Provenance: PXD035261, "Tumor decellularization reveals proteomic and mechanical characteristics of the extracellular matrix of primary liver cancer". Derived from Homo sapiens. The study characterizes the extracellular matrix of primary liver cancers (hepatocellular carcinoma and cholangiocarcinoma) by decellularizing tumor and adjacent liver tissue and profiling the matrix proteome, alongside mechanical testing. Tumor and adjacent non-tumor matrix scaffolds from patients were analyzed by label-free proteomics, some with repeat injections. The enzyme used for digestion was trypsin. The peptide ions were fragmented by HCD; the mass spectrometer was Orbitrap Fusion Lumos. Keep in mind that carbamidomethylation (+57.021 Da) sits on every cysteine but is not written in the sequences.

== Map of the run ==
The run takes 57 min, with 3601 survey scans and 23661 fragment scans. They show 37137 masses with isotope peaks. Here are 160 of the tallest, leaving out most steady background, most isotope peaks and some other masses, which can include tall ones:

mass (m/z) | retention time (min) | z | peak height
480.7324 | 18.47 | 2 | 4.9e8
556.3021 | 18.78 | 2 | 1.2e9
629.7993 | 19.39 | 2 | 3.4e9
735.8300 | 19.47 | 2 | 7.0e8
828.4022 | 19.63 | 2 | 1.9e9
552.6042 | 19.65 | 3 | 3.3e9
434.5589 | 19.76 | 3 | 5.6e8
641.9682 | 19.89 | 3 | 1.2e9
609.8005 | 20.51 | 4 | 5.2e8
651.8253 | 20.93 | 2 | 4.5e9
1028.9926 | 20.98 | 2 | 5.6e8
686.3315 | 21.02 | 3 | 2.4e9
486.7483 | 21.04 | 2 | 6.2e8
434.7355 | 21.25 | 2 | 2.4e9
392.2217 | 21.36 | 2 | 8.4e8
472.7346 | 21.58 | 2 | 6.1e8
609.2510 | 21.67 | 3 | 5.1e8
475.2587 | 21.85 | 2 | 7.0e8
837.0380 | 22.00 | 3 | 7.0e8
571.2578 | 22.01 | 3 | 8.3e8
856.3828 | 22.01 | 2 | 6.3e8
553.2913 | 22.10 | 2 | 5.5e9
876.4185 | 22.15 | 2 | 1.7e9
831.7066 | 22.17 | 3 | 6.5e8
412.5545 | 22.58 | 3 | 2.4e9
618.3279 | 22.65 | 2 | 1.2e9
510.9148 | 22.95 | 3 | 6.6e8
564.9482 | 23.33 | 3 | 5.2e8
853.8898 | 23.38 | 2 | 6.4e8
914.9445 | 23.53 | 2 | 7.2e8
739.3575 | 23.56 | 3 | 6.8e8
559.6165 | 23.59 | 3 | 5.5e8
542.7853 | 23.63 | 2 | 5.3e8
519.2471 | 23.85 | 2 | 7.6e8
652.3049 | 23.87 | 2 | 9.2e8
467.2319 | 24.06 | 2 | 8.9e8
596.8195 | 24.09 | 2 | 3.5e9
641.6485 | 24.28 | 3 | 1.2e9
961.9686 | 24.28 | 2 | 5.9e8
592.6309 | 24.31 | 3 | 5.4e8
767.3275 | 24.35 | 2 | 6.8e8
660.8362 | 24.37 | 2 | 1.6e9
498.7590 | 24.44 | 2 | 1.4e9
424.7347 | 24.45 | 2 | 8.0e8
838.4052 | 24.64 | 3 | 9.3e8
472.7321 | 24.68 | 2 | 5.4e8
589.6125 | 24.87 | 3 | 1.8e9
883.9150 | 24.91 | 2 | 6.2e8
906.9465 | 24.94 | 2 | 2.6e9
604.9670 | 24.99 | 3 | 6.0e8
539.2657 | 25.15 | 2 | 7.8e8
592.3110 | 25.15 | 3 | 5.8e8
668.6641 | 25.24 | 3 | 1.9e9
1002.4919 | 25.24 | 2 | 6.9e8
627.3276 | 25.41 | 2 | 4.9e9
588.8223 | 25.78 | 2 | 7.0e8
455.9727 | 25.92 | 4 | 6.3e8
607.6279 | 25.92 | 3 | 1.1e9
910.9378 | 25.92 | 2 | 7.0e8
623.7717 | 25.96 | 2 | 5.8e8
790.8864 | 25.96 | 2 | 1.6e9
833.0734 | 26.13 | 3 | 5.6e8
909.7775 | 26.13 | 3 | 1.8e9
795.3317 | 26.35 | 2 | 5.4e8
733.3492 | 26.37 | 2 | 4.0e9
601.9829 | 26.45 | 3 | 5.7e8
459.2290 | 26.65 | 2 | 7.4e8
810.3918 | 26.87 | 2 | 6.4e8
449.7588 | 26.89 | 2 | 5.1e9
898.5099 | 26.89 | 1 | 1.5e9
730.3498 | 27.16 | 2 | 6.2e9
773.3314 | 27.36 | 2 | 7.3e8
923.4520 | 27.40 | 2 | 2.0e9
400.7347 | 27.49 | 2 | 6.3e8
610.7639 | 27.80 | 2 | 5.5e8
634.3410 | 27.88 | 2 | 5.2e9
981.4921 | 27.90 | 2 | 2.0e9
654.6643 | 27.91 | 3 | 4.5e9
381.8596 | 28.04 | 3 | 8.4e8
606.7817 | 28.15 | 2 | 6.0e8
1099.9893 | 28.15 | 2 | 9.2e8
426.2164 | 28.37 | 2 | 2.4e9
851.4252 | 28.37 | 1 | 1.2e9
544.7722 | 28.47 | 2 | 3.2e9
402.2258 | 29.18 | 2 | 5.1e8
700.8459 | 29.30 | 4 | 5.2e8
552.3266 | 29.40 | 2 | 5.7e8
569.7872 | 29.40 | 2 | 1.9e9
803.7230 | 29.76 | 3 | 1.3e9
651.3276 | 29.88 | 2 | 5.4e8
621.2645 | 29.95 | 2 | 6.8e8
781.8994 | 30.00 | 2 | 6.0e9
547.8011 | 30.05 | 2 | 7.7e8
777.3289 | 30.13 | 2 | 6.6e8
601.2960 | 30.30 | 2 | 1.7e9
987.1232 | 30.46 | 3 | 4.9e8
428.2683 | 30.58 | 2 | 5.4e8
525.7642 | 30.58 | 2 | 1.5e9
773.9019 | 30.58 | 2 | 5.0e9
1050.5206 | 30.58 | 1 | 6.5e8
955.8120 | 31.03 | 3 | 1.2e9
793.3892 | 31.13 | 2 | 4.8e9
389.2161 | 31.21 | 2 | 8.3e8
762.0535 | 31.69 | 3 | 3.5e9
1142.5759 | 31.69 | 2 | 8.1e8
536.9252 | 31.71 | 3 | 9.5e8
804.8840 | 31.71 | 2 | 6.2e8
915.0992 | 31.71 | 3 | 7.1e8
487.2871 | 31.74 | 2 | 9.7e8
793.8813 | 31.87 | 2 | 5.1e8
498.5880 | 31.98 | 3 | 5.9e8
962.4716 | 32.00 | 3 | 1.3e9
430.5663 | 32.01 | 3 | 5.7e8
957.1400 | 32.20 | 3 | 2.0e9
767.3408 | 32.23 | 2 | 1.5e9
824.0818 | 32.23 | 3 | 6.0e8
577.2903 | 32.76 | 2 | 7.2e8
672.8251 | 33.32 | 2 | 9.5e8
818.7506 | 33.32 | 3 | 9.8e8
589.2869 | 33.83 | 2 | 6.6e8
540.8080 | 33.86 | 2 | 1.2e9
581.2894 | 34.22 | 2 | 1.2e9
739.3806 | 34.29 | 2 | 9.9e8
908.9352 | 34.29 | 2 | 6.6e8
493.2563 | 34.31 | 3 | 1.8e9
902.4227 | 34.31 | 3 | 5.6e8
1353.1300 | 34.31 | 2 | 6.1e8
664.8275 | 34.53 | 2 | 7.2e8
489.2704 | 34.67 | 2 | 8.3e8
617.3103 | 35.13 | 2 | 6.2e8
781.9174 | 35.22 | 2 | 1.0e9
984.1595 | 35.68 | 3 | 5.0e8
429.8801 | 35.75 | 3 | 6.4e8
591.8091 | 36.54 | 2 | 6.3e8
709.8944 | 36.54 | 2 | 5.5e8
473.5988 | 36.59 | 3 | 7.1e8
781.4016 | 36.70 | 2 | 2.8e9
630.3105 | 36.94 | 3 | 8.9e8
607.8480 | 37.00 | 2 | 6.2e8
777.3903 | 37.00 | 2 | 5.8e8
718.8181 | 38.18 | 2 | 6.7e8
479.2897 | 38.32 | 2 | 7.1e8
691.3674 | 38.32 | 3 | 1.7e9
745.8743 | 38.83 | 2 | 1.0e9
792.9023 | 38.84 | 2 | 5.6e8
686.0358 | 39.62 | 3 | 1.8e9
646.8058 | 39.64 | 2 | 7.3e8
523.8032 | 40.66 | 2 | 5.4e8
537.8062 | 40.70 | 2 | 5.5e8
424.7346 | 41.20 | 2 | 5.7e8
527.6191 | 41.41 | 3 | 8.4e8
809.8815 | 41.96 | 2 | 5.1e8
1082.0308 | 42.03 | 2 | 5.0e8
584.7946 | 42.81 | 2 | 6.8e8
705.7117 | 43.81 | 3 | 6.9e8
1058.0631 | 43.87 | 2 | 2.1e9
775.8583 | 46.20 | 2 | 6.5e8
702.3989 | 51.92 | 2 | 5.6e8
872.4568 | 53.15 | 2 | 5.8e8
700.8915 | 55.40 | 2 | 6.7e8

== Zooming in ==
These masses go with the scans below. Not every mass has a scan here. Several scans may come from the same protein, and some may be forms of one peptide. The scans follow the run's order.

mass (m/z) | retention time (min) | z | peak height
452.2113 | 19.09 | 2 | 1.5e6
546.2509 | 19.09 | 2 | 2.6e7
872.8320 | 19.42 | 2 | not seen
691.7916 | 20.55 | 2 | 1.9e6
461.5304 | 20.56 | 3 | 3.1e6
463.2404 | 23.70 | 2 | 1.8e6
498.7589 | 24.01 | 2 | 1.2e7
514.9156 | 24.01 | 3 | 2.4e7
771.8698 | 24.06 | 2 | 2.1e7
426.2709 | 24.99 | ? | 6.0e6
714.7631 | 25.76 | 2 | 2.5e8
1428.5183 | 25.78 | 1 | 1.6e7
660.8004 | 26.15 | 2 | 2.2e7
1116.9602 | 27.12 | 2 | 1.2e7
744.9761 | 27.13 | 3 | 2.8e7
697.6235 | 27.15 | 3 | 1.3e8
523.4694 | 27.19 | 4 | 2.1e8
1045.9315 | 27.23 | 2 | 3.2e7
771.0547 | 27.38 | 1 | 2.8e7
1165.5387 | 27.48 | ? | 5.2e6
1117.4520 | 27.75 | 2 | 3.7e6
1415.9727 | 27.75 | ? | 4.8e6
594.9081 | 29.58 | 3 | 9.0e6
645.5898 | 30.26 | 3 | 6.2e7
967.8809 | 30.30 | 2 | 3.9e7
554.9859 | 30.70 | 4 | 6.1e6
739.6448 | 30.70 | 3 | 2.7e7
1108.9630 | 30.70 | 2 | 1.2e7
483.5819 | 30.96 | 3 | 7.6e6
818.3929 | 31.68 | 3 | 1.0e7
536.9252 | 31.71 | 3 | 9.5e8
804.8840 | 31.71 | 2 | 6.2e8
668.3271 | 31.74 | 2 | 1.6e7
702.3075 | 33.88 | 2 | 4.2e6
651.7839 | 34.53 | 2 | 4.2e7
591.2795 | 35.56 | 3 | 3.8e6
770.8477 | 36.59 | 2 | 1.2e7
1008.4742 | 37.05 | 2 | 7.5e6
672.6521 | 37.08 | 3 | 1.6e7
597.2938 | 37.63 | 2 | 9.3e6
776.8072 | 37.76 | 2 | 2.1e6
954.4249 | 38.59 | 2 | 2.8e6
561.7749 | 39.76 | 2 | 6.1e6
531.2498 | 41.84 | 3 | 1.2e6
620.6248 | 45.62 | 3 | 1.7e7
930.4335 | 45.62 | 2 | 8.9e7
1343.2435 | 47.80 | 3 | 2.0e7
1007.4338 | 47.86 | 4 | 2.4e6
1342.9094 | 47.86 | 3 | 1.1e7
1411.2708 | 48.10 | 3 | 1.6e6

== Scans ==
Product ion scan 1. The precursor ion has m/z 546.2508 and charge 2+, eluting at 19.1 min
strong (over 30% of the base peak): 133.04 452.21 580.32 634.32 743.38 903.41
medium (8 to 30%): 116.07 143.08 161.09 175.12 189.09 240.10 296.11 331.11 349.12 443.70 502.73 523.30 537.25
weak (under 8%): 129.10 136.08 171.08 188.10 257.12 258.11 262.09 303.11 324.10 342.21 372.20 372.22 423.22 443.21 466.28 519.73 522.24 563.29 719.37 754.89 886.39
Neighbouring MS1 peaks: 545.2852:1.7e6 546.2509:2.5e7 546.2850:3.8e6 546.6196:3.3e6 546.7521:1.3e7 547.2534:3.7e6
Likeliest peptide: STCYGGYKR
Confidence: almost certain, 99%
Peak identities: 175.12 -> y1, 466.28 -> y3, 523.30 -> y4, 580.32 -> y5, 743.38 -> y6, 372.20 -> y6++, 903.41 -> y7, 452.21 -> y7++, 502.73 -> y8++, 189.09 -> b2, 349.12 -> b3, 563.29 -> y5-NH3, 886.39 -> y7-NH3, 443.70 -> y7-NH3++, 171.08 -> b2-H2O, 331.11 -> b3-H2O, 161.09 -> a2, 537.25 -> precursor-H2O++, 262.09 -> int. TC, 296.11 -> int. CY-CO, 324.10 -> int. CY, 133.04 -> immonium C(cam), 136.08 -> immonium Y

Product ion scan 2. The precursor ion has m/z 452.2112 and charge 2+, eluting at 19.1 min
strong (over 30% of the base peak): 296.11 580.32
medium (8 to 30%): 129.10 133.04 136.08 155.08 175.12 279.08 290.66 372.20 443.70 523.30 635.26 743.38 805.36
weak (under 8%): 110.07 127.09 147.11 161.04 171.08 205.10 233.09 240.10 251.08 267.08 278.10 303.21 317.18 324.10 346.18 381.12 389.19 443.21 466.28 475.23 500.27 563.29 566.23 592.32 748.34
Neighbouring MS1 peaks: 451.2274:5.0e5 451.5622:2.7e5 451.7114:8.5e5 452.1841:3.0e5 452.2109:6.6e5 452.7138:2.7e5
Against scan 1, this peptide measures about 188.08 Da lighter. The two peak together, so the shorter may have broken off the longer in the ion source. Recurring here: scan 1's y1, y3, y4, y5, y6 and y6++.
Likeliest peptide: CYGGYKR
Confidence: almost certain, 99%
Peak identities: 175.12 -> y1, 303.21 -> y2, 466.28 -> y3, 523.30 -> y4, 580.32 -> y5, 290.66 -> y5++, 743.38 -> y6, 372.20 -> y6++, 324.10 -> b2, 381.12 -> b3, 563.29 -> y5-NH3, 133.04 -> a1, 296.11 -> a2, 443.21 -> precursor-H2O++, 443.70 -> precursor-NH3++, 136.08 -> immonium Y

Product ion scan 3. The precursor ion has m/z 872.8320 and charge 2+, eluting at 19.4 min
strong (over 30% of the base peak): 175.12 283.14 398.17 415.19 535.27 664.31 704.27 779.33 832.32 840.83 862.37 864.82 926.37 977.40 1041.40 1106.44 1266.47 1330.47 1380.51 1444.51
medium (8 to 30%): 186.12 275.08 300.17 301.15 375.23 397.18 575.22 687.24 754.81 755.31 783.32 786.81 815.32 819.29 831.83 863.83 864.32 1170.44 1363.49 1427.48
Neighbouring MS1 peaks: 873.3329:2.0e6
Likeliest peptide: DGKNCEDM(ox)DECSIR
Confidence: almost certain, 99%
Peak identities: 175.12 -> y1, 375.23 -> y3, 535.27 -> y4, 664.31 -> y5, 779.33 -> y6, 926.37 -> y7, 1041.40 -> y8, 1170.44 -> y9, 1330.47 -> y10, 1444.51 -> y11, 786.81 -> y12++, 815.32 -> y13++, 301.15 -> b3, 415.19 -> b4, 575.22 -> b5, 704.27 -> b6, 819.29 -> b7, 862.37 -> y7-CH4SO, 977.40 -> y8-CH4SO, 1106.44 -> y9-CH4SO, 1266.47 -> y10-CH4SO, 1380.51 -> y11-CH4SO, 1427.48 -> y11-NH3, 754.81 -> y12-CH4SO++, 783.32 -> y13-CH4SO++, 283.14 -> b3-H2O, 397.18 -> b4-H2O, 398.17 -> b4-NH3, 687.24 -> b6-NH3, 840.83 -> precursor-CH4SO++, 863.83 -> precursor-H2O++, 864.32 -> precursor-NH3++, 186.12 -> int. GK, 275.08 -> int. NC, 300.17 -> int. GKN, 755.31 -> y12-CH4SO++ iso1, 864.82 -> precursor-NH3++ iso1

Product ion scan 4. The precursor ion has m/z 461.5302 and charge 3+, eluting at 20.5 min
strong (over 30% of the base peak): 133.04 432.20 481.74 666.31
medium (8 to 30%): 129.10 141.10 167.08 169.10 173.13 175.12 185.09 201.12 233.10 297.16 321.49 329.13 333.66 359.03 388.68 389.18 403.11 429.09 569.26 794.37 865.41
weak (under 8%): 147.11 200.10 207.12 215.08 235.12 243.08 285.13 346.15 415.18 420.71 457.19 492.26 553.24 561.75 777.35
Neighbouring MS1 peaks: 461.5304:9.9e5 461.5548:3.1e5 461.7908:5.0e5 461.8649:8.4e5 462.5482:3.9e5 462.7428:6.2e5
Likeliest peptide: EMCPAQPHPCR
Confidence: almost certain, 99%
Peak identities: 175.12 -> y1, 432.20 -> y3, 569.26 -> y4, 285.13 -> y4++, 666.31 -> y5, 333.66 -> y5++, 794.37 -> y6, 865.41 -> y7, 481.74 -> y8++, 321.49 -> y8+++, 561.75 -> y9++, 415.18 -> y3-NH3, 777.35 -> y6-NH3, 389.18 -> y6-NH3++, 553.24 -> y9-NH3++, 243.08 -> b2-H2O, 403.11 -> b3-H2O, 233.10 -> a2, 141.10 -> int. PA-CO, 169.10 -> int. PA, 200.10 -> int. AQ, 207.12 -> int. PH-CO, 235.12 -> int. PH, 297.16 -> int. PAQ, 329.13 -> int. CPA, 457.19 -> int. CPAQ, 133.04 -> immonium C(cam)

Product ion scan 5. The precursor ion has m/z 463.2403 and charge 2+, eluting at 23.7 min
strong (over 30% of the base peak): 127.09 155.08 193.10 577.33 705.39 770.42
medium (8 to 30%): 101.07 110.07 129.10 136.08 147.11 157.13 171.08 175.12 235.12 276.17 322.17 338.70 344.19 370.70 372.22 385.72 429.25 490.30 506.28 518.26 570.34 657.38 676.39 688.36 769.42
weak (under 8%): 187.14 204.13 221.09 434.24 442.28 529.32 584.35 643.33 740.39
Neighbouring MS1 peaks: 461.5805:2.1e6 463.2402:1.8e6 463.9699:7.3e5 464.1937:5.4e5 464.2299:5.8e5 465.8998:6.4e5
Likeliest peptide: GYQSTLTR
Confidence: almost certain, 99%
Peak identities: 175.12 -> y1, 276.17 -> y2, 490.30 -> y4, 577.33 -> y5, 705.39 -> y6, 221.09 -> b2, 372.22 -> y3-NH3, 688.36 -> y6-NH3, 344.19 -> y6-H2O++, 193.10 -> a2, 101.07 -> immonium Q, 136.08 -> immonium Y

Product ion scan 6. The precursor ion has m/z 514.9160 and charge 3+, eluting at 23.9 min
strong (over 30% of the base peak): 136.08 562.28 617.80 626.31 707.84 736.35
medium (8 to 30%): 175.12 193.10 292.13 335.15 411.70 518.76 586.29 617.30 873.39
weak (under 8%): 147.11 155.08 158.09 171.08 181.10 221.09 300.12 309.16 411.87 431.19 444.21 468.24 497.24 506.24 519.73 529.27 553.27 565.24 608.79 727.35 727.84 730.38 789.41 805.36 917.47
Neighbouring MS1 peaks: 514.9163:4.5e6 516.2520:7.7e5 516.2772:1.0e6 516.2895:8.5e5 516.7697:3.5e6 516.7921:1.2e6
Likeliest peptide: AGYQSTLTRTECR
Confidence: almost certain, 99%
Peak identities: 175.12 -> y1, 335.15 -> y2, 565.24 -> y4, 411.70 -> y6++, 468.24 -> y7++, 518.76 -> y8++, 562.28 -> y9++, 626.31 -> y10++, 707.84 -> y11++, 736.35 -> y12++, 292.13 -> b3, 158.09 -> y1-NH3, 917.47 -> y7-H2O, 553.27 -> y9-H2O++, 617.30 -> y10-H2O++, 617.80 -> y10-NH3++, 727.35 -> y12-H2O++, 727.84 -> y12-NH3++, 193.10 -> int. GY-CO, 221.09 -> int. GY, 136.08 -> immonium Y

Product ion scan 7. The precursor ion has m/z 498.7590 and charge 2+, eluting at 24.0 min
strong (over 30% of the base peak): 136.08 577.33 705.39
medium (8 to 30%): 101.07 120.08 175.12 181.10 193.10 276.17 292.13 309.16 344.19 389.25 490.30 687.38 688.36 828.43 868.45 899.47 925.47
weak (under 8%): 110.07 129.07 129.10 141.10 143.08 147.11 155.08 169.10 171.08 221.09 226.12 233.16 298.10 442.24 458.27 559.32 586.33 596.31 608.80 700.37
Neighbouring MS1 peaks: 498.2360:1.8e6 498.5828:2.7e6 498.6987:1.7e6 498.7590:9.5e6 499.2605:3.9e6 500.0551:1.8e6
Relative to scan 5, this peptide measures about 71.04 Da heavier. Recurring here: that scan's y1, y2, y4, y5 and y6. Shifted by that mass: that scan's b2 to 292.13 (b3 here).
Likeliest peptide: AGYQSTLTR
Confidence: almost certain, 99%
Peak identities: 175.12 -> y1, 276.17 -> y2, 389.25 -> y3, 490.30 -> y4, 577.33 -> y5, 705.39 -> y6, 868.45 -> y7, 925.47 -> y8, 129.07 -> b2, 292.13 -> b3, 559.32 -> y5-H2O, 687.38 -> y6-H2O, 688.36 -> y6-NH3, 344.19 -> y6-H2O++, 101.07 -> a2, 193.10 -> int. GY-CO, 221.09 -> int. GY, 136.08 -> immonium Y

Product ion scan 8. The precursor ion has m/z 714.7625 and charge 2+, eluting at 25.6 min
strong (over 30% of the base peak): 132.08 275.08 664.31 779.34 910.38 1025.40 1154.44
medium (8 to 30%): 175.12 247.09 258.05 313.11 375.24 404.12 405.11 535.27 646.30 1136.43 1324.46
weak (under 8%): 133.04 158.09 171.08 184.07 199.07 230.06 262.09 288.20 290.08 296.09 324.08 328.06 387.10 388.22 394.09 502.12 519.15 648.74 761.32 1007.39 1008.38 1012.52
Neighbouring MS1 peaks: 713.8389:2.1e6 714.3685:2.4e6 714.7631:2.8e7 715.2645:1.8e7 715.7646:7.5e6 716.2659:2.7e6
Compared with scan 3, this peptide measures about 316.14 Da lighter. The peaks in common include scan 3's y1, y3, y4, y5 and y6.
Likeliest peptide: NCEDMDECSIR
Confidence: almost certain, 99%
Peak identities: 175.12 -> y1, 288.20 -> y2, 375.24 -> y3, 535.27 -> y4, 664.31 -> y5, 779.34 -> y6, 910.38 -> y7, 1025.40 -> y8, 1154.44 -> y9, 275.08 -> b2, 404.12 -> b3, 519.15 -> b4, 158.09 -> y1-NH3, 646.30 -> y5-H2O, 761.32 -> y6-H2O, 1007.39 -> y8-H2O, 1008.38 -> y8-NH3, 1136.43 -> y9-H2O, 648.74 -> y10-H2O++, 258.05 -> b2-NH3, 387.10 -> b3-NH3, 502.12 -> b4-NH3, 247.09 -> a2, 262.09 -> int. CE-CO, 290.08 -> int. CE, 405.11 -> int. CED, 133.04 -> immonium C(cam)

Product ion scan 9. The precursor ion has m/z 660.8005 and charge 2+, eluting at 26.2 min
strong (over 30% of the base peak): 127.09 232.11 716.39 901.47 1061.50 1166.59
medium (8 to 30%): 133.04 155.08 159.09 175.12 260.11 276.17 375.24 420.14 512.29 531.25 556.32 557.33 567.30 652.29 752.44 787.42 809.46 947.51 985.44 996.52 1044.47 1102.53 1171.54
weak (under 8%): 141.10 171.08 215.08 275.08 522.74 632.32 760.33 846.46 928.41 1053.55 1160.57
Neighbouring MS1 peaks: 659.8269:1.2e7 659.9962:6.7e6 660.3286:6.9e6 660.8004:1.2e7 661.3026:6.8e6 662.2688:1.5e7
Likeliest peptide: CVCNAGFHVTR
Confidence: almost certain, 99%
Peak identities: 175.12 -> y1, 276.17 -> y2, 375.24 -> y3, 512.29 -> y4, 716.39 -> y6, 787.42 -> y7, 901.47 -> y8, 1061.50 -> y9, 531.25 -> y9++, 1160.57 -> y10, 260.11 -> b2, 420.14 -> b3, 1044.47 -> y9-NH3, 522.74 -> y9-NH3++, 133.04 -> a1, 232.11 -> a2, 652.29 -> precursor-NH3++, 275.08 -> int. CN

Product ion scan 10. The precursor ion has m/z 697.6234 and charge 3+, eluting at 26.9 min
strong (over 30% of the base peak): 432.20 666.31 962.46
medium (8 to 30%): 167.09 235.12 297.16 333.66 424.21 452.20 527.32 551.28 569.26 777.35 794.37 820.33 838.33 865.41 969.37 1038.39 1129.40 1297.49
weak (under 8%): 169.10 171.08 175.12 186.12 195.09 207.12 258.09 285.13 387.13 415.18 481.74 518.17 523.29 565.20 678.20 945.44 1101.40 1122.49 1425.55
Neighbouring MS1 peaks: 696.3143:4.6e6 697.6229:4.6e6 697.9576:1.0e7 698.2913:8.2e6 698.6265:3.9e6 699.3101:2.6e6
Compared with scan 4, this peptide measures about 708.28 Da heavier. Recurring here: scan 4's y3, y4, y4++, y5, y5++, y6, y7 and y8++.
Likeliest peptide: AWGHPCEMCPAQPHPCR
Confidence: almost certain, 99%
Peak identities: 175.12 -> y1, 432.20 -> y3, 569.26 -> y4, 285.13 -> y4++, 666.31 -> y5, 333.66 -> y5++, 794.37 -> y6, 865.41 -> y7, 962.46 -> y8, 481.74 -> y8++, 1122.49 -> y9, 820.33 -> y13++, 452.20 -> b4, 838.33 -> b7, 969.37 -> b8, 1129.40 -> b9, 565.20 -> b9++, 1297.49 -> b11, 1425.55 -> b12, 415.18 -> y3-NH3, 777.35 -> y6-NH3, 945.44 -> y8-NH3, 424.21 -> a4, 1101.40 -> a9, 167.09 -> int. GH-CO, 169.10 -> int. PA, 195.09 -> int. GH, 207.12 -> int. HP-CO, 235.12 -> int. HP, 258.09 -> int. PC, 297.16 -> int. PAQ, 387.13 -> int. PCE, 518.17 -> int. PCEM, 678.20 -> int. PCEMC

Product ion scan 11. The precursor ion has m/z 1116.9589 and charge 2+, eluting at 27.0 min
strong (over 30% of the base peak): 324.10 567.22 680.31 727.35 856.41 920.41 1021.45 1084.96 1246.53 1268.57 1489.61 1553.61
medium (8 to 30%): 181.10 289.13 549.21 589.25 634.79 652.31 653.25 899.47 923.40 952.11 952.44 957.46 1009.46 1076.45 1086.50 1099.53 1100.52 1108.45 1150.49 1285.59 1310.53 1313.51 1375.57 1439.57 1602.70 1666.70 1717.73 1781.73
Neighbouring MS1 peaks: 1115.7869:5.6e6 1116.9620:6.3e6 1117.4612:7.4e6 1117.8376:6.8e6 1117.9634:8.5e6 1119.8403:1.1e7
Likeliest peptide: YCKDINECETPGICM(ox)NGR
Confidence: almost certain, 99%
Peak identities: 653.25 -> y5, 920.41 -> y8, 1021.45 -> y9, 1150.49 -> y10, 1310.53 -> y11, 1439.57 -> y12, 1553.61 -> y13, 1666.70 -> y14, 1781.73 -> y15, 324.10 -> b2, 567.22 -> b4, 680.31 -> b5, 1313.51 -> b10, 589.25 -> y5-CH4SO, 856.41 -> y8-CH4SO, 957.46 -> y9-CH4SO, 1086.50 -> y10-CH4SO, 1246.53 -> y11-CH4SO, 1375.57 -> y12-CH4SO, 1489.61 -> y13-CH4SO, 1602.70 -> y14-CH4SO, 1717.73 -> y15-CH4SO, 549.21 -> b4-H2O, 652.31 -> a5, 1084.96 -> precursor-CH4SO++, 1108.45 -> precursor-NH3++, 289.13 -> int. CK

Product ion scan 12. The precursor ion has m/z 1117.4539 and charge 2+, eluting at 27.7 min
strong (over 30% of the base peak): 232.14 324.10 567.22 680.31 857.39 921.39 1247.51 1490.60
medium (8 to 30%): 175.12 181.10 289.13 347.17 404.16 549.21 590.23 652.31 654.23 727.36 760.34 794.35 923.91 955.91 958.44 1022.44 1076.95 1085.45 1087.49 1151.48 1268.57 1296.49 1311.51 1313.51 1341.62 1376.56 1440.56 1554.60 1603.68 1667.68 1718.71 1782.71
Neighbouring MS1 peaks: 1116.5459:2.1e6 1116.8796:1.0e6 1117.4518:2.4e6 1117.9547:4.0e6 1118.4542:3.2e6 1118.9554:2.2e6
Against scan 11, this peptide measures about 0.99 Da heavier. Recurring here: scan 11's b2, b4, b5 and b10. Shifted by that mass: scan 11's y5 to 654.23, y8 to 921.39, y9 to 1022.44, y10 to 1151.48, y11 to 1311.51.
Likeliest peptide: YCKDINECETPGICM(ox)N(deam)GR
Confidence: more likely than not, 75%
Alternatives: YCKDINECETP(ox)GICMN(deam)GR, less likely, 25%
The fragments leave the site open.
Peak identities for the leading candidate: 175.12 -> y1, 232.14 -> y2, 347.17 -> y3, 654.23 -> y5, 921.39 -> y8, 1022.44 -> y9, 1151.48 -> y10, 1311.51 -> y11, 1440.56 -> y12, 1554.60 -> y13, 1667.68 -> y14, 1782.71 -> y15, 955.91 -> y16++, 324.10 -> b2, 567.22 -> b4, 680.31 -> b5, 794.35 -> b6, 1313.51 -> b10, 590.23 -> y5-CH4SO, 760.34 -> y7-CH4SO, 857.39 -> y8-CH4SO, 958.44 -> y9-CH4SO, 1087.49 -> y10-CH4SO, 1247.51 -> y11-CH4SO, 1376.56 -> y12-CH4SO, 1490.60 -> y13-CH4SO, 1603.68 -> y14-CH4SO, 1718.71 -> y15-CH4SO, 923.91 -> y16-CH4SO++, 549.21 -> b4-H2O, 1296.49 -> b10-NH3, 652.31 -> a5, 1085.45 -> precursor-CH4SO++, 289.13 -> int. CK, 404.16 -> int. CKD

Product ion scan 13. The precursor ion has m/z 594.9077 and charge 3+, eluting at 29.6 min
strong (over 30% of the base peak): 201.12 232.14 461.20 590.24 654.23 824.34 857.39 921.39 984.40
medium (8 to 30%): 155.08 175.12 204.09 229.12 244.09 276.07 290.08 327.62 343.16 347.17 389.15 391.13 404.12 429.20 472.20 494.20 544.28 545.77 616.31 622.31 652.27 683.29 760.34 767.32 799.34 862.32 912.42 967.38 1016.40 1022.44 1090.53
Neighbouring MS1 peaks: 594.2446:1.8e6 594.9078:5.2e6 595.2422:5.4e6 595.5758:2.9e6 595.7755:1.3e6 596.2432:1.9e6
Likeliest peptide: DINECETPGICM(ox)N(deam)GR
Confidence: almost certain, 99%
Peak identities: 175.12 -> y1, 232.14 -> y2, 347.17 -> y3, 494.20 -> y4, 654.23 -> y5, 327.62 -> y5++, 767.32 -> y6, 824.34 -> y7, 921.39 -> y8, 461.20 -> y8++, 1022.44 -> y9, 229.12 -> b2, 343.16 -> b3, 472.20 -> b4, 862.32 -> b7, 1016.40 -> b9, 590.24 -> y5-CH4SO, 760.34 -> y7-CH4SO, 857.39 -> y8-CH4SO, 429.20 -> y8-CH4SO++, 201.12 -> a2, 155.08 -> int. PG, 244.09 -> int. NE, 290.08 -> int. EC, 391.13 -> int. CET, 404.12 -> int. NEC

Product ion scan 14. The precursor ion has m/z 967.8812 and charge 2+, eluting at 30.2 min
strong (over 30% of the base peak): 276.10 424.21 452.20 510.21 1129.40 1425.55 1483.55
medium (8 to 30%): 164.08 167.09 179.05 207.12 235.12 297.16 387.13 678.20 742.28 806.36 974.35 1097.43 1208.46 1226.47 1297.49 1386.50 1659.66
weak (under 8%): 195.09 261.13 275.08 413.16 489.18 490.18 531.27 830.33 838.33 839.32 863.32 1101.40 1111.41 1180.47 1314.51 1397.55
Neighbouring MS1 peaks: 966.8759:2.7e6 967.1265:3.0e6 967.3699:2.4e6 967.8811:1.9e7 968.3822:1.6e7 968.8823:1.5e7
Relative to scan 10, this peptide measures about 156.10 Da lighter. Shared peaks include scan 10's b4, b7, b9, b11 and b12. Shifted by that mass, divided by the ion's charge: that scan's y3 to 276.10 (y2 here), y4 to 413.16 (y3 here), y5 to 510.21 (y4 here), y8 to 806.36 (y7 here), y13++ to 742.28 (y12++ here).
Likeliest peptide: AWGHPCEMCPAQPHPC
Confidence: almost certain, 99%
Peak identities: 179.05 -> y1, 276.10 -> y2, 413.16 -> y3, 510.21 -> y4, 806.36 -> y7, 1097.43 -> y9, 1386.50 -> y11, 1483.55 -> y12, 742.28 -> y12++, 839.32 -> y14++, 452.20 -> b4, 838.33 -> b7, 1129.40 -> b9, 1297.49 -> b11, 1425.55 -> b12, 1659.66 -> b14, 830.33 -> b14++, 424.21 -> a4, 1101.40 -> a9, 1397.55 -> a12, 167.09 -> int. GH-CO, 195.09 -> int. GH, 207.12 -> int. HP-CO, 235.12 -> int. HP, 297.16 -> int. PAQ, 387.13 -> int. PCE, 531.27 -> int. PAQPH, 678.20 -> int. PCEMC

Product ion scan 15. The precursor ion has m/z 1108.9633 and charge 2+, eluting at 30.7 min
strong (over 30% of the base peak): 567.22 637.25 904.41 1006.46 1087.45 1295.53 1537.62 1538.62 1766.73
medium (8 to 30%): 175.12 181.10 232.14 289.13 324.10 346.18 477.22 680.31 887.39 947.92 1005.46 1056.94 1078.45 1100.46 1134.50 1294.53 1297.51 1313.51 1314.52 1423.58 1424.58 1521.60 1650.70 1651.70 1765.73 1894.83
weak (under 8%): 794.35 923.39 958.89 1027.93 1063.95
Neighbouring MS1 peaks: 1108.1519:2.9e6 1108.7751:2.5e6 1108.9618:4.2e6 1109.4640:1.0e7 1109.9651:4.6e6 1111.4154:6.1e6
Compared with scan 11, the neutral mass is about 15.99 Da lighter. The peaks in common include scan 11's b2, b4, b5 and b10. Moved by the same mass: scan 11's y5 to 637.25, y8 to 904.41, y9 to 1005.46, y10 to 1134.50, y11 to 1294.53.
Likeliest peptide: YCKDINECETPGICMNGR
Confidence: almost certain, 99%
Peak identities: 175.12 -> y1, 232.14 -> y2, 346.18 -> y3, 477.22 -> y4, 637.25 -> y5, 904.41 -> y8, 1005.46 -> y9, 1134.50 -> y10, 1294.53 -> y11, 1423.58 -> y12, 1537.62 -> y13, 1650.70 -> y14, 1765.73 -> y15, 324.10 -> b2, 567.22 -> b4, 680.31 -> b5, 794.35 -> b6, 923.39 -> b7, 1313.51 -> b10, 887.39 -> y8-NH3, 1100.46 -> precursor-NH3++, 289.13 -> int. CK, 1006.46 -> y9 iso1, 1314.52 -> b10 iso1, 1424.58 -> y12 iso1

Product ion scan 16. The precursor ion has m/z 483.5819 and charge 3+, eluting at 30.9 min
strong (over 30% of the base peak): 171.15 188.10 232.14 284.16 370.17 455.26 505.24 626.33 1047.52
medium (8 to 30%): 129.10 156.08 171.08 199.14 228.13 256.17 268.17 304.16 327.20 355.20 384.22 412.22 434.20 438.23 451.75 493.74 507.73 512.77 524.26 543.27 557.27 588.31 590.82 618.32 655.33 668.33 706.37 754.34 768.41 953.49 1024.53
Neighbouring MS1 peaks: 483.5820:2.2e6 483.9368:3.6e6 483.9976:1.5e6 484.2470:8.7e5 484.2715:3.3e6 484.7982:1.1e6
Likeliest peptide: ICKPGFQLASDGR
Confidence: almost certain, 99%
Peak identities: 232.14 -> y2, 434.20 -> y4, 505.24 -> y5, 618.32 -> y6, 1047.52 -> y10, 524.26 -> y10++, 588.31 -> y11++, 668.33 -> y12++

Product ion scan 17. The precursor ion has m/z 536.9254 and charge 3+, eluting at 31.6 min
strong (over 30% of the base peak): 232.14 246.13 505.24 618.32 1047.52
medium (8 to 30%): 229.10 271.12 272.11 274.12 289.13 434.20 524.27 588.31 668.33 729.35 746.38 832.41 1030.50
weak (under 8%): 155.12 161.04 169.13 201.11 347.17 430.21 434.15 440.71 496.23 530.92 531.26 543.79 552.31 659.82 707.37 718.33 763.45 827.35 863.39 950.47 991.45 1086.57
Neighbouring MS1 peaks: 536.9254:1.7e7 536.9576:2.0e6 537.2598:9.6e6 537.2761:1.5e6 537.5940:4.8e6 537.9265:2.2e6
Relative to scan 16, the neutral mass is about 160.03 Da heavier. The peaks in common include scan 16's y2, y4, y5, y6, y10, y10++, y11++ and y12++.
Likeliest peptide: CICKPGFQLASDGR
Confidence: almost certain, 99%
Peak identities: 232.14 -> y2, 347.17 -> y3, 434.20 -> y4, 505.24 -> y5, 618.32 -> y6, 746.38 -> y7, 950.47 -> y9, 1047.52 -> y10, 524.27 -> y10++, 588.31 -> y11++, 668.33 -> y12++, 274.12 -> b2, 434.15 -> b3, 863.39 -> b7, 991.45 -> b8, 496.23 -> b8++, 729.35 -> y7-NH3, 1030.50 -> y10-NH3, 659.82 -> y12-NH3++, 246.13 -> a2, 530.92 -> precursor-H2O+++, 531.26 -> precursor-NH3+++, 289.13 -> int. CK, 430.21 -> int. PGFQ

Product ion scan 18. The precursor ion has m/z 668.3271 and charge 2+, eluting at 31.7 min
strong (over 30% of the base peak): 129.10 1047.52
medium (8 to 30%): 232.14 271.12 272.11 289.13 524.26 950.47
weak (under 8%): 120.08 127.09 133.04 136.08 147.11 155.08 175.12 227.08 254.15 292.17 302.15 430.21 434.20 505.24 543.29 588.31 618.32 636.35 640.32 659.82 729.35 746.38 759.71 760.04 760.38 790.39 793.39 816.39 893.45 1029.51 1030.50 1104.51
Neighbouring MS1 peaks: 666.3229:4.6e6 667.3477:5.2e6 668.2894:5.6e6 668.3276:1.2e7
Relative to scan 16, the neutral mass is about 113.08 Da lighter. Recurring here: that scan's y2, y4, y5, y6, y10, y10++ and y11++.
Likeliest peptide: CKPGFQLASDGR
Confidence: almost certain, 99%
Peak identities: 175.12 -> y1, 232.14 -> y2, 434.20 -> y4, 505.24 -> y5, 618.32 -> y6, 746.38 -> y7, 893.45 -> y8, 950.47 -> y9, 1047.52 -> y10, 524.26 -> y10++, 588.31 -> y11++, 289.13 -> b2, 1104.51 -> b10, 729.35 -> y7-NH3, 1029.51 -> y10-H2O, 1030.50 -> y10-NH3, 271.12 -> b2-H2O, 272.11 -> b2-NH3, 133.04 -> a1, 659.82 -> precursor-NH3++, 127.09 -> int. PG-CO, 155.08 -> int. PG, 302.15 -> int. PGF, 430.21 -> int. PGFQ, 543.29 -> int. PGFQL, 120.08 -> immonium F

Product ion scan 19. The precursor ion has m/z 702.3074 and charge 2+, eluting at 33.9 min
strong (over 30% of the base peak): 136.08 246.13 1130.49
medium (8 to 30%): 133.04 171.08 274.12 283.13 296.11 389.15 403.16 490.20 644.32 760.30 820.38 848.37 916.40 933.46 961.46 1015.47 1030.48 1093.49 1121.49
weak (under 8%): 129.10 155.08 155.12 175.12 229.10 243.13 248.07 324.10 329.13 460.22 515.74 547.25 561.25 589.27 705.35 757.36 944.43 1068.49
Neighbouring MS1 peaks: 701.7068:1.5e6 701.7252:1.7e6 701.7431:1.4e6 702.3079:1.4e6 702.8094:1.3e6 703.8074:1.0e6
Likeliest peptide: CIDVRPGYCYT
Confidence: almost certain, 99%
Peak identities: 283.13 -> y2, 760.30 -> y6, 916.40 -> y7, 1015.47 -> y8, 1130.49 -> y9, 274.12 -> b2, 389.15 -> b3, 644.32 -> b5, 961.46 -> b8, 1121.49 -> b9, 561.25 -> b9++, 944.43 -> b8-NH3, 133.04 -> a1, 246.13 -> a2, 933.46 -> a8, 1093.49 -> a9, 155.08 -> int. PG, 296.11 -> int. YC-CO, 324.10 -> int. YC, 136.08 -> immonium Y

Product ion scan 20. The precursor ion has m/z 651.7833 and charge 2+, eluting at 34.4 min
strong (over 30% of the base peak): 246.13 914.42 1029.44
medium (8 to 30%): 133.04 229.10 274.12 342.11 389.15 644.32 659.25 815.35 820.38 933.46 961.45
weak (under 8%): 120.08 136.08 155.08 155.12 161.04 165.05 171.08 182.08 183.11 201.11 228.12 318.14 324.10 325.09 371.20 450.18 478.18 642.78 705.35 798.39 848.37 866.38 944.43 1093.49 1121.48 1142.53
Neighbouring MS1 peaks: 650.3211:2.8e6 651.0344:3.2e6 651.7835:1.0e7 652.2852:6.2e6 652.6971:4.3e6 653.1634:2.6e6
Compared with scan 19, the neutral mass is about 101.05 Da lighter. Recurring here: scan 19's b2, b3, b5, b8 and b9. Moved by the same mass: scan 19's y2 to 182.08 (y1 here), y6 to 659.25 (y5 here), y7 to 815.35 (y6 here), y8 to 914.42 (y7 here), y9 to 1029.44 (y8 here).
Likeliest peptide: CIDVRPGYCY
Confidence: almost certain, 99%
Peak identities: 182.08 -> y1, 342.11 -> y2, 659.25 -> y5, 815.35 -> y6, 914.42 -> y7, 1029.44 -> y8, 1142.53 -> y9, 274.12 -> b2, 389.15 -> b3, 644.32 -> b5, 798.39 -> b7, 961.45 -> b8, 1121.48 -> b9, 324.10 -> y2-H2O, 944.43 -> b8-NH3, 133.04 -> a1, 246.13 -> a2, 933.46 -> a8, 1093.49 -> a9, 642.78 -> precursor-H2O++, 155.08 -> int. PG, 318.14 -> int. PGY, 371.20 -> int. DVR, 478.18 -> int. PGYC, 136.08 -> immonium Y

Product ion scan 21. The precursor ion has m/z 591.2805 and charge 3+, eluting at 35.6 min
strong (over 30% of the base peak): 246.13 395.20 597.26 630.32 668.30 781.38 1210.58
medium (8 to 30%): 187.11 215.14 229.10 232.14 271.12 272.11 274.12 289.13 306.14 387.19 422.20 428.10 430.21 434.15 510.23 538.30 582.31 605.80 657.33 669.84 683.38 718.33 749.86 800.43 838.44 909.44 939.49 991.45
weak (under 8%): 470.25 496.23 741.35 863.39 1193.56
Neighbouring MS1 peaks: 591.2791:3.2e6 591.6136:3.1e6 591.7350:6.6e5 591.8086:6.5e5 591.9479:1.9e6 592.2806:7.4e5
Against scan 17, the neutral mass is about 163.07 Da heavier. Recurring here: that scan's b2, b3, b7, b8 and b8++. Moved by the same mass: scan 17's y2 to 395.20 (y3 here), y3 to 510.23 (y4 here), y4 to 597.26 (y5 here), y5 to 668.30 (y6 here), y6 to 781.38 (y7 here).
Likeliest peptide: CICKPGFQLASDGRY
Confidence: almost certain, 99%
Peak identities: 395.20 -> y3, 510.23 -> y4, 597.26 -> y5, 668.30 -> y6, 781.38 -> y7, 909.44 -> y8, 1210.58 -> y11, 605.80 -> y11++, 669.84 -> y12++, 749.86 -> y13++, 274.12 -> b2, 434.15 -> b3, 863.39 -> b7, 991.45 -> b8, 496.23 -> b8++, 1193.56 -> y11-NH3, 741.35 -> y13-NH3++, 246.13 -> a2, 289.13 -> int. CK, 387.19 -> int. LASD, 430.21 -> int. PGFQ

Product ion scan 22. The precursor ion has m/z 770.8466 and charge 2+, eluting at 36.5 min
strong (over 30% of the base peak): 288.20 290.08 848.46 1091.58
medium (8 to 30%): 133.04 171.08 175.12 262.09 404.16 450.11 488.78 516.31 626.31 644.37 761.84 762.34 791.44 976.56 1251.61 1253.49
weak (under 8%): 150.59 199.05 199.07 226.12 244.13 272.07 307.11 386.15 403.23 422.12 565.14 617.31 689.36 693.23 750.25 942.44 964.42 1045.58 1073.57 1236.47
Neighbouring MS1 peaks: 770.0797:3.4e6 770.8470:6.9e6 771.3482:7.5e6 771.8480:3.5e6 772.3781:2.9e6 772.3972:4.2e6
Likeliest peptide: CECN(deam)KGFQLDLR
Confidence: almost certain, 99%
Peak identities: 175.12 -> y1, 288.20 -> y2, 403.23 -> y3, 516.31 -> y4, 644.37 -> y5, 791.44 -> y6, 848.46 -> y7, 976.56 -> y8, 488.78 -> y8++, 1091.58 -> y9, 1251.61 -> y10, 626.31 -> y10++, 290.08 -> b2, 450.11 -> b3, 565.14 -> b4, 693.23 -> b5, 750.25 -> b6, 1253.49 -> b10, 1073.57 -> y9-H2O, 617.31 -> y10-H2O++, 272.07 -> b2-H2O, 1236.47 -> b10-NH3, 133.04 -> a1, 262.09 -> a2, 422.12 -> a3, 761.84 -> precursor-H2O++, 762.34 -> precursor-NH3++, 244.13 -> int. N(deam)K, 404.16 -> int. CN(deam)K

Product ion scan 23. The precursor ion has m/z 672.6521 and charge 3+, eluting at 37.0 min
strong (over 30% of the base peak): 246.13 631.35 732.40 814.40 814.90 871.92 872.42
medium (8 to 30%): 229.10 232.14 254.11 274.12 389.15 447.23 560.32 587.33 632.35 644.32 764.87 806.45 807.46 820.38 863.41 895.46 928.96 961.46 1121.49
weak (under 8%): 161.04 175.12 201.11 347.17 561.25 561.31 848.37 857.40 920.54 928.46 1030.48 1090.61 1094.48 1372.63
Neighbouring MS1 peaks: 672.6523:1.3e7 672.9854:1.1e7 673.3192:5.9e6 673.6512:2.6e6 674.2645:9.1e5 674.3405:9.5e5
Compared with scan 19, the neutral mass is about 612.33 Da heavier. Shared peaks include that scan's b2, b3, b5, b8, b9 and b9++. Moved by the same mass: scan 19's y2 to 895.46 (y8 here), y6 to 1372.63 (y12 here).
Likeliest peptide: CIDVRPGYCYTALTNGR
Confidence: almost certain, 99%
Peak identities: 175.12 -> y1, 232.14 -> y2, 447.23 -> y4, 560.32 -> y5, 631.35 -> y6, 732.40 -> y7, 895.46 -> y8, 1372.63 -> y12, 764.87 -> y13++, 814.40 -> y14++, 871.92 -> y15++, 928.46 -> y16++, 274.12 -> b2, 389.15 -> b3, 644.32 -> b5, 961.46 -> b8, 1121.49 -> b9, 561.25 -> b9++, 863.41 -> y15-NH3++, 246.13 -> a2, 814.90 -> y14++ iso1, 872.42 -> y15++ iso1, 928.96 -> y16++ iso1

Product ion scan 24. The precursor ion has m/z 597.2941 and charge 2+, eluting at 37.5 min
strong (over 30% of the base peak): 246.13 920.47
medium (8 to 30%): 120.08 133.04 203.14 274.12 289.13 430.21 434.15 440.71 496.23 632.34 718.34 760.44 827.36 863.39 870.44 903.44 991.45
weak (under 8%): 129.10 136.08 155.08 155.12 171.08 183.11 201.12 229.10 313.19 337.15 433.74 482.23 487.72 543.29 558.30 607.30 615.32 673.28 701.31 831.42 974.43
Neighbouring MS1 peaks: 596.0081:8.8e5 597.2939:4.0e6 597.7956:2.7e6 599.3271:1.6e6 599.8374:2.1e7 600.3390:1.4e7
Compared with scan 17, the neutral mass is about 415.18 Da lighter. Recurring here: that scan's b2, b3, b7, b8 and b8++. Shifted by that mass: that scan's y6 to 203.14 (y2 here), y10 to 632.34 (y6 here).
Likeliest peptide: CICKPGFQLA
Confidence: almost certain, 99%
Peak identities: 203.14 -> y2, 632.34 -> y6, 760.44 -> y7, 920.47 -> y8, 274.12 -> b2, 434.15 -> b3, 863.39 -> b7, 991.45 -> b8, 496.23 -> b8++, 313.19 -> y3-H2O, 615.32 -> y6-NH3, 903.44 -> y8-NH3, 974.43 -> b8-NH3, 487.72 -> b8-NH3++, 133.04 -> a1, 246.13 -> a2, 155.08 -> int. PG, 289.13 -> int. CK, 430.21 -> int. PGFQ, 543.29 -> int. PGFQL, 120.08 -> immonium F

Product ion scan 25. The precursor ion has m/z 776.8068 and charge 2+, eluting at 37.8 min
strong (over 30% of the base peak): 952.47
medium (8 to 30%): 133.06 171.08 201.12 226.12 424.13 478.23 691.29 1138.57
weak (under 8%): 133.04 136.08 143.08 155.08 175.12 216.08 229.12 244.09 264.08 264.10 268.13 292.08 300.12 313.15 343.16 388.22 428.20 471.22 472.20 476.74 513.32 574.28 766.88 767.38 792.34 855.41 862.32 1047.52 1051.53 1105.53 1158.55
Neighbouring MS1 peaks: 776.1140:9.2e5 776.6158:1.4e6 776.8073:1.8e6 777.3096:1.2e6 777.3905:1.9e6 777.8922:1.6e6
Compared with scan 13, this peptide measures about 230.10 Da lighter. Recurring here: scan 13's b2, b3, b4 and b7. Moved by the same mass: that scan's y4 to 264.10 (y2 here), y5 to 424.13 (y3 here), y8 to 691.29 (y6 here), y9 to 792.34 (y7 here).
Likeliest peptide: DINECETPGICMN
Confidence: almost certain, 99%
Peak identities: 133.06 -> y1, 264.10 -> y2, 424.13 -> y3, 691.29 -> y6, 792.34 -> y7, 229.12 -> b2, 343.16 -> b3, 472.20 -> b4, 862.32 -> b7, 201.12 -> a2, 428.20 -> int. PGIC, 133.04 -> immonium C(cam)

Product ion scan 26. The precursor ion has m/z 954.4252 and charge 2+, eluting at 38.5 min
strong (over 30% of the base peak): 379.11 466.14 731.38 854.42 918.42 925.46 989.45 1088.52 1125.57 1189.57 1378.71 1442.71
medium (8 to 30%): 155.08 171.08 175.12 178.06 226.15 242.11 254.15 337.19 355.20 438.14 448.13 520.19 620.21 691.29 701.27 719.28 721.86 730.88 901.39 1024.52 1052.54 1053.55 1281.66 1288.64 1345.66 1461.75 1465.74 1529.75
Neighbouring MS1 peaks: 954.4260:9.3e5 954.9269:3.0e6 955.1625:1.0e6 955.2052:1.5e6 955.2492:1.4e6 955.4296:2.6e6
Likeliest peptide: CW(diox)SPGVTVAPEM(ox)CPIR
Confidence: about even, 60%
Alternatives: CW(diox)SPGVTVAPEMCP(ox)IR, less likely, 15%; CW(diox)SPGVTVAP(ox)EMCPIR, less likely, 15%
The fragments leave the site open.
Peak identities for the leading candidate: 175.12 -> y1, 918.42 -> y7, 989.45 -> y8, 1088.52 -> y9, 1189.57 -> y10, 1288.64 -> y11, 1345.66 -> y12, 1442.71 -> y13, 721.86 -> y13++, 1529.75 -> y14, 379.11 -> b2, 466.14 -> b3, 620.21 -> b5, 719.28 -> b6, 854.42 -> y7-CH4SO, 925.46 -> y8-CH4SO, 1024.52 -> y9-CH4SO, 1125.57 -> y10-CH4SO, 1281.66 -> y12-CH4SO, 1378.71 -> y13-CH4SO, 1465.74 -> y14-CH4SO, 448.13 -> b3-H2O, 701.27 -> b6-H2O, 901.39 -> b8-H2O, 438.14 -> a3, 691.29 -> a6, 155.08 -> int. PG, 242.11 -> int. SPG, 254.15 -> int. PGV, 355.20 -> int. PGVT

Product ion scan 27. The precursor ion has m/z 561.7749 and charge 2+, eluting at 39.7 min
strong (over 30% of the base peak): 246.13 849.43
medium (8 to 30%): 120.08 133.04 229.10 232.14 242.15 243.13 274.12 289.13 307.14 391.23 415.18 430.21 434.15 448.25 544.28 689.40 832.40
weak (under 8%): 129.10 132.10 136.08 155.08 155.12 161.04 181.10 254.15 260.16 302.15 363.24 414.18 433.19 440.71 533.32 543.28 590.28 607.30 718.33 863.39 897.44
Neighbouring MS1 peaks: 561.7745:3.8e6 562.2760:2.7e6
Compared with scan 24, the neutral mass is about 71.04 Da lighter. The peaks in common include scan 24's b2, b3 and b7. Shifted by that mass: scan 24's y2 to 132.10 (y1 here), y7 to 689.40 (y6 here), y8 to 849.43 (y7 here).
Likeliest peptide: CICKPGFQL
Confidence: highly likely, 95%
Peak identities: 132.10 -> y1, 260.16 -> y2, 689.40 -> y6, 849.43 -> y7, 274.12 -> b2, 434.15 -> b3, 863.39 -> b7, 242.15 -> y2-H2O, 243.13 -> y2-NH3, 544.28 -> y5-NH3, 832.40 -> y7-NH3, 133.04 -> a1, 246.13 -> a2, 155.08 -> int. PG, 289.13 -> int. CK, 302.15 -> int. PGF, 430.21 -> int. PGFQ, 120.08 -> immonium F

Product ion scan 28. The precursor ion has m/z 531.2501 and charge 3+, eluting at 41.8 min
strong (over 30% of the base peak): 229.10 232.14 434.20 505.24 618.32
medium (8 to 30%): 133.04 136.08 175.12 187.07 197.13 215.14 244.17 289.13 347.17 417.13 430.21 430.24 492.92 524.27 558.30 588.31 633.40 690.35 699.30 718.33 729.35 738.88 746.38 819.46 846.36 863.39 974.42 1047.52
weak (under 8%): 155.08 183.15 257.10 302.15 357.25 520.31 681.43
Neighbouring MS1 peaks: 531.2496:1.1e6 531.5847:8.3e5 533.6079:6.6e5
Likeliest peptide: unknown

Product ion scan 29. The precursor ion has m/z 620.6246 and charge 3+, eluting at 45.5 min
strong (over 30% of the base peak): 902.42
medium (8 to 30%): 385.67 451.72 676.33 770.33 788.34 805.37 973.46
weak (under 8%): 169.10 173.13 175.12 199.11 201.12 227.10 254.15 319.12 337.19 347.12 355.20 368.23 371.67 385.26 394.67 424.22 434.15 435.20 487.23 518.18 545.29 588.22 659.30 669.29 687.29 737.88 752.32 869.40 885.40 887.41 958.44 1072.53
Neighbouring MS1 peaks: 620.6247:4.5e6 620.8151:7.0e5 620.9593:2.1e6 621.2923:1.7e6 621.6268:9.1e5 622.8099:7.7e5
Likeliest peptide: CWSPGVTVAPEMCPIR
Confidence: almost certain, 99%
Peak identities: 175.12 -> y1, 385.26 -> y3, 545.29 -> y4, 676.33 -> y5, 805.37 -> y6, 902.42 -> y7, 451.72 -> y7++, 973.46 -> y8, 487.23 -> y8++, 1072.53 -> y9, 347.12 -> b2, 434.15 -> b3, 588.22 -> b5, 687.29 -> b6, 788.34 -> b7, 887.41 -> b8, 958.44 -> b9, 368.23 -> y3-NH3, 659.30 -> y5-NH3, 394.67 -> y6-NH3++, 885.40 -> y7-NH3, 770.33 -> b7-H2O, 869.40 -> b8-H2O, 319.12 -> a2, 169.10 -> int. AP, 173.13 -> int. VT-CO, 199.11 -> int. PE-CO, 201.12 -> int. VT, 227.10 -> int. PE, 254.15 -> int. PGV, 355.20 -> int. PGVT, 518.18 -> int. PEMC

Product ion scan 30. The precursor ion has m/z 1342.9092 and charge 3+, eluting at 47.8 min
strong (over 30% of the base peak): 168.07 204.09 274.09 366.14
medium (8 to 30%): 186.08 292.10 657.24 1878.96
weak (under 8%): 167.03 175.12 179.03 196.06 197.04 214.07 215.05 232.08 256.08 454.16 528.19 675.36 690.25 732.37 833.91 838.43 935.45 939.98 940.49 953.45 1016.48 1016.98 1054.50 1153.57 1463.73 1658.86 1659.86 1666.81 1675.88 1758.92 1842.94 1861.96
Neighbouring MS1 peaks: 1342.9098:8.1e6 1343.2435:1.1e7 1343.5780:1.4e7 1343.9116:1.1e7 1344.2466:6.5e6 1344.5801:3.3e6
Likeliest peptide: VLPVN(HexNAc4Hex5Fuc1NeuAc2)VTDYCQLVR
Confidence: highly likely, 90%
Peak identities: 175.12 -> y1, 675.36 -> y5, 838.43 -> y6, 953.45 -> y7, 1054.50 -> y8, 1153.57 -> y9, 1463.73 -> y12, 732.37 -> y12++, 935.45 -> y7-H2O, 168.07 -> HexNAc-2H2O, 186.08 -> HexNAc-H2O, 204.09 -> HexNAc, 274.09 -> NeuAc-H2O, 292.10 -> NeuAc, 366.14 -> HexHexNAc, 528.19 -> Hex2HexNAc, 657.24 -> HexHexNAcNeuAc, 939.98 -> Y1++, 1675.88 -> Y0, 1878.96 -> Y1, 940.49 -> Y1++ iso1

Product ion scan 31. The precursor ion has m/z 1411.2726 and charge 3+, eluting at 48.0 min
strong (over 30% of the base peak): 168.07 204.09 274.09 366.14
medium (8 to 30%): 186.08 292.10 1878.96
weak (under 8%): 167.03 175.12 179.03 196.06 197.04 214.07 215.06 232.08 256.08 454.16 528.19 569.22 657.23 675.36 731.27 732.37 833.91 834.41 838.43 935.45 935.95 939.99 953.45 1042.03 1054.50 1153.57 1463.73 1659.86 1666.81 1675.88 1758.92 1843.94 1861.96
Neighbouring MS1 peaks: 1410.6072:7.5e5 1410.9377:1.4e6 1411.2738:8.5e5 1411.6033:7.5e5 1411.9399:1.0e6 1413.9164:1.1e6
Likeliest peptide: VLPVNVTDYCQLVR with an N-glycan of about 2556 Da, composition not settled
Confidence: highly likely, 90%
Peak identities: 175.12 -> y1, 675.36 -> y5, 838.43 -> y6, 953.45 -> y7, 1054.50 -> y8, 1153.57 -> y9, 1463.73 -> y12, 732.37 -> y12++, 168.07 -> HexNAc-2H2O, 186.08 -> HexNAc-H2O, 204.09 -> HexNAc, 366.14 -> HexHexNAc, 528.19 -> Hex2HexNAc, 939.99 -> Y1++, 1675.88 -> Y0, 1878.96 -> Y1

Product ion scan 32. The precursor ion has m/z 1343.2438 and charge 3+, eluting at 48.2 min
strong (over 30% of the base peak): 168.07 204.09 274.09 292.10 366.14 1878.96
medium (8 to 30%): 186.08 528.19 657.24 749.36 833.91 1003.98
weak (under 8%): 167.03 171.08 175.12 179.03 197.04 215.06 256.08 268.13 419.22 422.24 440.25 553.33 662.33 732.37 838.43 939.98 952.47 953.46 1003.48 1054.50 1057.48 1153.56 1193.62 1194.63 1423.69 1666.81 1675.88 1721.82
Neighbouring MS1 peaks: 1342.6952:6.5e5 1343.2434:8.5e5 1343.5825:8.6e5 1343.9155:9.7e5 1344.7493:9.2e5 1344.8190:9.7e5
Likeliest peptide: VLPVNVTDYCQLVR, glycosylated (about 2352 Da of glycan, composition uncertain)
Confidence: highly likely, 90%
Peak identities: 175.12 -> y1, 838.43 -> y6, 953.46 -> y7, 1054.50 -> y8, 1153.56 -> y9, 732.37 -> y12++, 168.07 -> HexNAc-2H2O, 186.08 -> HexNAc-H2O, 204.09 -> HexNAc, 274.09 -> NeuAc-H2O, 292.10 -> NeuAc, 366.14 -> HexHexNAc, 528.19 -> Hex2HexNAc, 657.24 -> HexHexNAcNeuAc, 939.98 -> Y1++, 1675.88 -> Y0, 1878.96 -> Y1

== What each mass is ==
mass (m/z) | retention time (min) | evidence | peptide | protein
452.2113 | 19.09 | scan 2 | CYGGYKR | FBN1
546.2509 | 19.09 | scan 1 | STCYGGYKR | FBN1
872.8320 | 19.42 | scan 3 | DGKNCEDM(ox)DECSIR | FBN1
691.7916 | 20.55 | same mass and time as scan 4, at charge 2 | EMCPAQPHPCR | FBN1
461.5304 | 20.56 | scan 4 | EMCPAQPHPCR | FBN1
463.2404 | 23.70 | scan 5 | GYQSTLTR | FBN1
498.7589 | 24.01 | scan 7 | AGYQSTLTR | FBN1
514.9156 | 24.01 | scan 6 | AGYQSTLTRTECR | FBN1
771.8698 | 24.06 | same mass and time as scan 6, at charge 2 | AGYQSTLTRTECR | FBN1
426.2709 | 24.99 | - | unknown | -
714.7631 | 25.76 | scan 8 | NCEDMDECSIR | FBN1
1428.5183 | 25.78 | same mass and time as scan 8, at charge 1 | NCEDMDECSIR | FBN1
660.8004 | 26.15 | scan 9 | CVCNAGFHVTR | FBN1
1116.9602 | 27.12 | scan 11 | YCKDINECETPGICM(ox)NGR | FBN1
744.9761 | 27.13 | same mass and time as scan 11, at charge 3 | YCKDINECETPGICM(ox)NGR | FBN1
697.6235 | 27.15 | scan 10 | AWGHPCEMCPAQPHPCR | FBN1
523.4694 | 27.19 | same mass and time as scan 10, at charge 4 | AWGHPCEMCPAQPHPCR | FBN1
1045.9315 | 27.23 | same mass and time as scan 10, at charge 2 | AWGHPCEMCPAQPHPCR | FBN1
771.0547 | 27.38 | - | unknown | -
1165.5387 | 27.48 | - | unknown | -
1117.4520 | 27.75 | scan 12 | YCKDINECETPGICM(ox)N(deam)GR (site uncertain) | FBN1
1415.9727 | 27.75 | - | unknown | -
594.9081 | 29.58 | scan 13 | DINECETPGICM(ox)N(deam)GR | FBN1
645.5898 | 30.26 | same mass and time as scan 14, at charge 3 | AWGHPCEMCPAQPHPC | FBN1
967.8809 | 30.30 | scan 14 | AWGHPCEMCPAQPHPC | FBN1
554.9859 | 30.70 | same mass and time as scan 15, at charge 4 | YCKDINECETPGICMNGR | FBN1
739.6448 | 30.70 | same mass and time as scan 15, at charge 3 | YCKDINECETPGICMNGR | FBN1
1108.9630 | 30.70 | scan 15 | YCKDINECETPGICMNGR | FBN1
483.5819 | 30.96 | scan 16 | ICKPGFQLASDGR | FBN1
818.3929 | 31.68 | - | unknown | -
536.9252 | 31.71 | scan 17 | CICKPGFQLASDGR | FBN1
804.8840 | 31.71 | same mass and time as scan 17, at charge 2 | CICKPGFQLASDGR | FBN1
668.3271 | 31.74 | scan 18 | CKPGFQLASDGR | FBN1
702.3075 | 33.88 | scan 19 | CIDVRPGYCYT | FBN1
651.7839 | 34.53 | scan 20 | CIDVRPGYCY | FBN1
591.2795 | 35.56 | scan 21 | CICKPGFQLASDGRY | FBN1
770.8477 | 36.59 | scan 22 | CECN(deam)KGFQLDLR | FBN1
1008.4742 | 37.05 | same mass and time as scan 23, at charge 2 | CIDVRPGYCYTALTNGR | FBN1
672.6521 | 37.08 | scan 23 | CIDVRPGYCYTALTNGR | FBN1
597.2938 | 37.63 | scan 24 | CICKPGFQLA | FBN1
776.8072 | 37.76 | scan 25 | DINECETPGICMN | FBN1
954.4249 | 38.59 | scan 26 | CW(diox)SPGVTVAPEM(ox)CPIR (site uncertain) | FBN1
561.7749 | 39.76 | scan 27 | CICKPGFQL | FBN1
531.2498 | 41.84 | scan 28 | unknown | -
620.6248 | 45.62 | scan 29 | CWSPGVTVAPEMCPIR | FBN1
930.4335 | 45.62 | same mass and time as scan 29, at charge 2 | CWSPGVTVAPEMCPIR | FBN1
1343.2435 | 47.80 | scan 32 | VLPVNVTDYCQLVR carrying about 2352 Da of N-glycan of unsettled composition | FBN1
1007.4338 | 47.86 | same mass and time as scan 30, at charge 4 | VLPVN(HexNAc4Hex5Fuc1NeuAc2)VTDYCQLVR | FBN1
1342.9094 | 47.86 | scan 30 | VLPVN(HexNAc4Hex5Fuc1NeuAc2)VTDYCQLVR | FBN1
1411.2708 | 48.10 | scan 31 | VLPVNVTDYCQLVR, glycosylated (about 2556 Da of glycan, composition uncertain) | FBN1

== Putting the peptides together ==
- Scans 1, 2, 3, 4, 5, 6, 7, 8, 9, 10, 11, 12, 13, 14, 15, 16, 17, 18, 19, 20, 21, 22, 23, 24, 25, 26, 27, 29, 30, 31 and 32: 26 peptides of Fibrillin-1 (FBN1, P35555). These scans cover residues 216-232, 328-344, 365-380, 444-457, 474-485, 517-529, 555-579, 596-627 and 659-667 of its 2871 residues.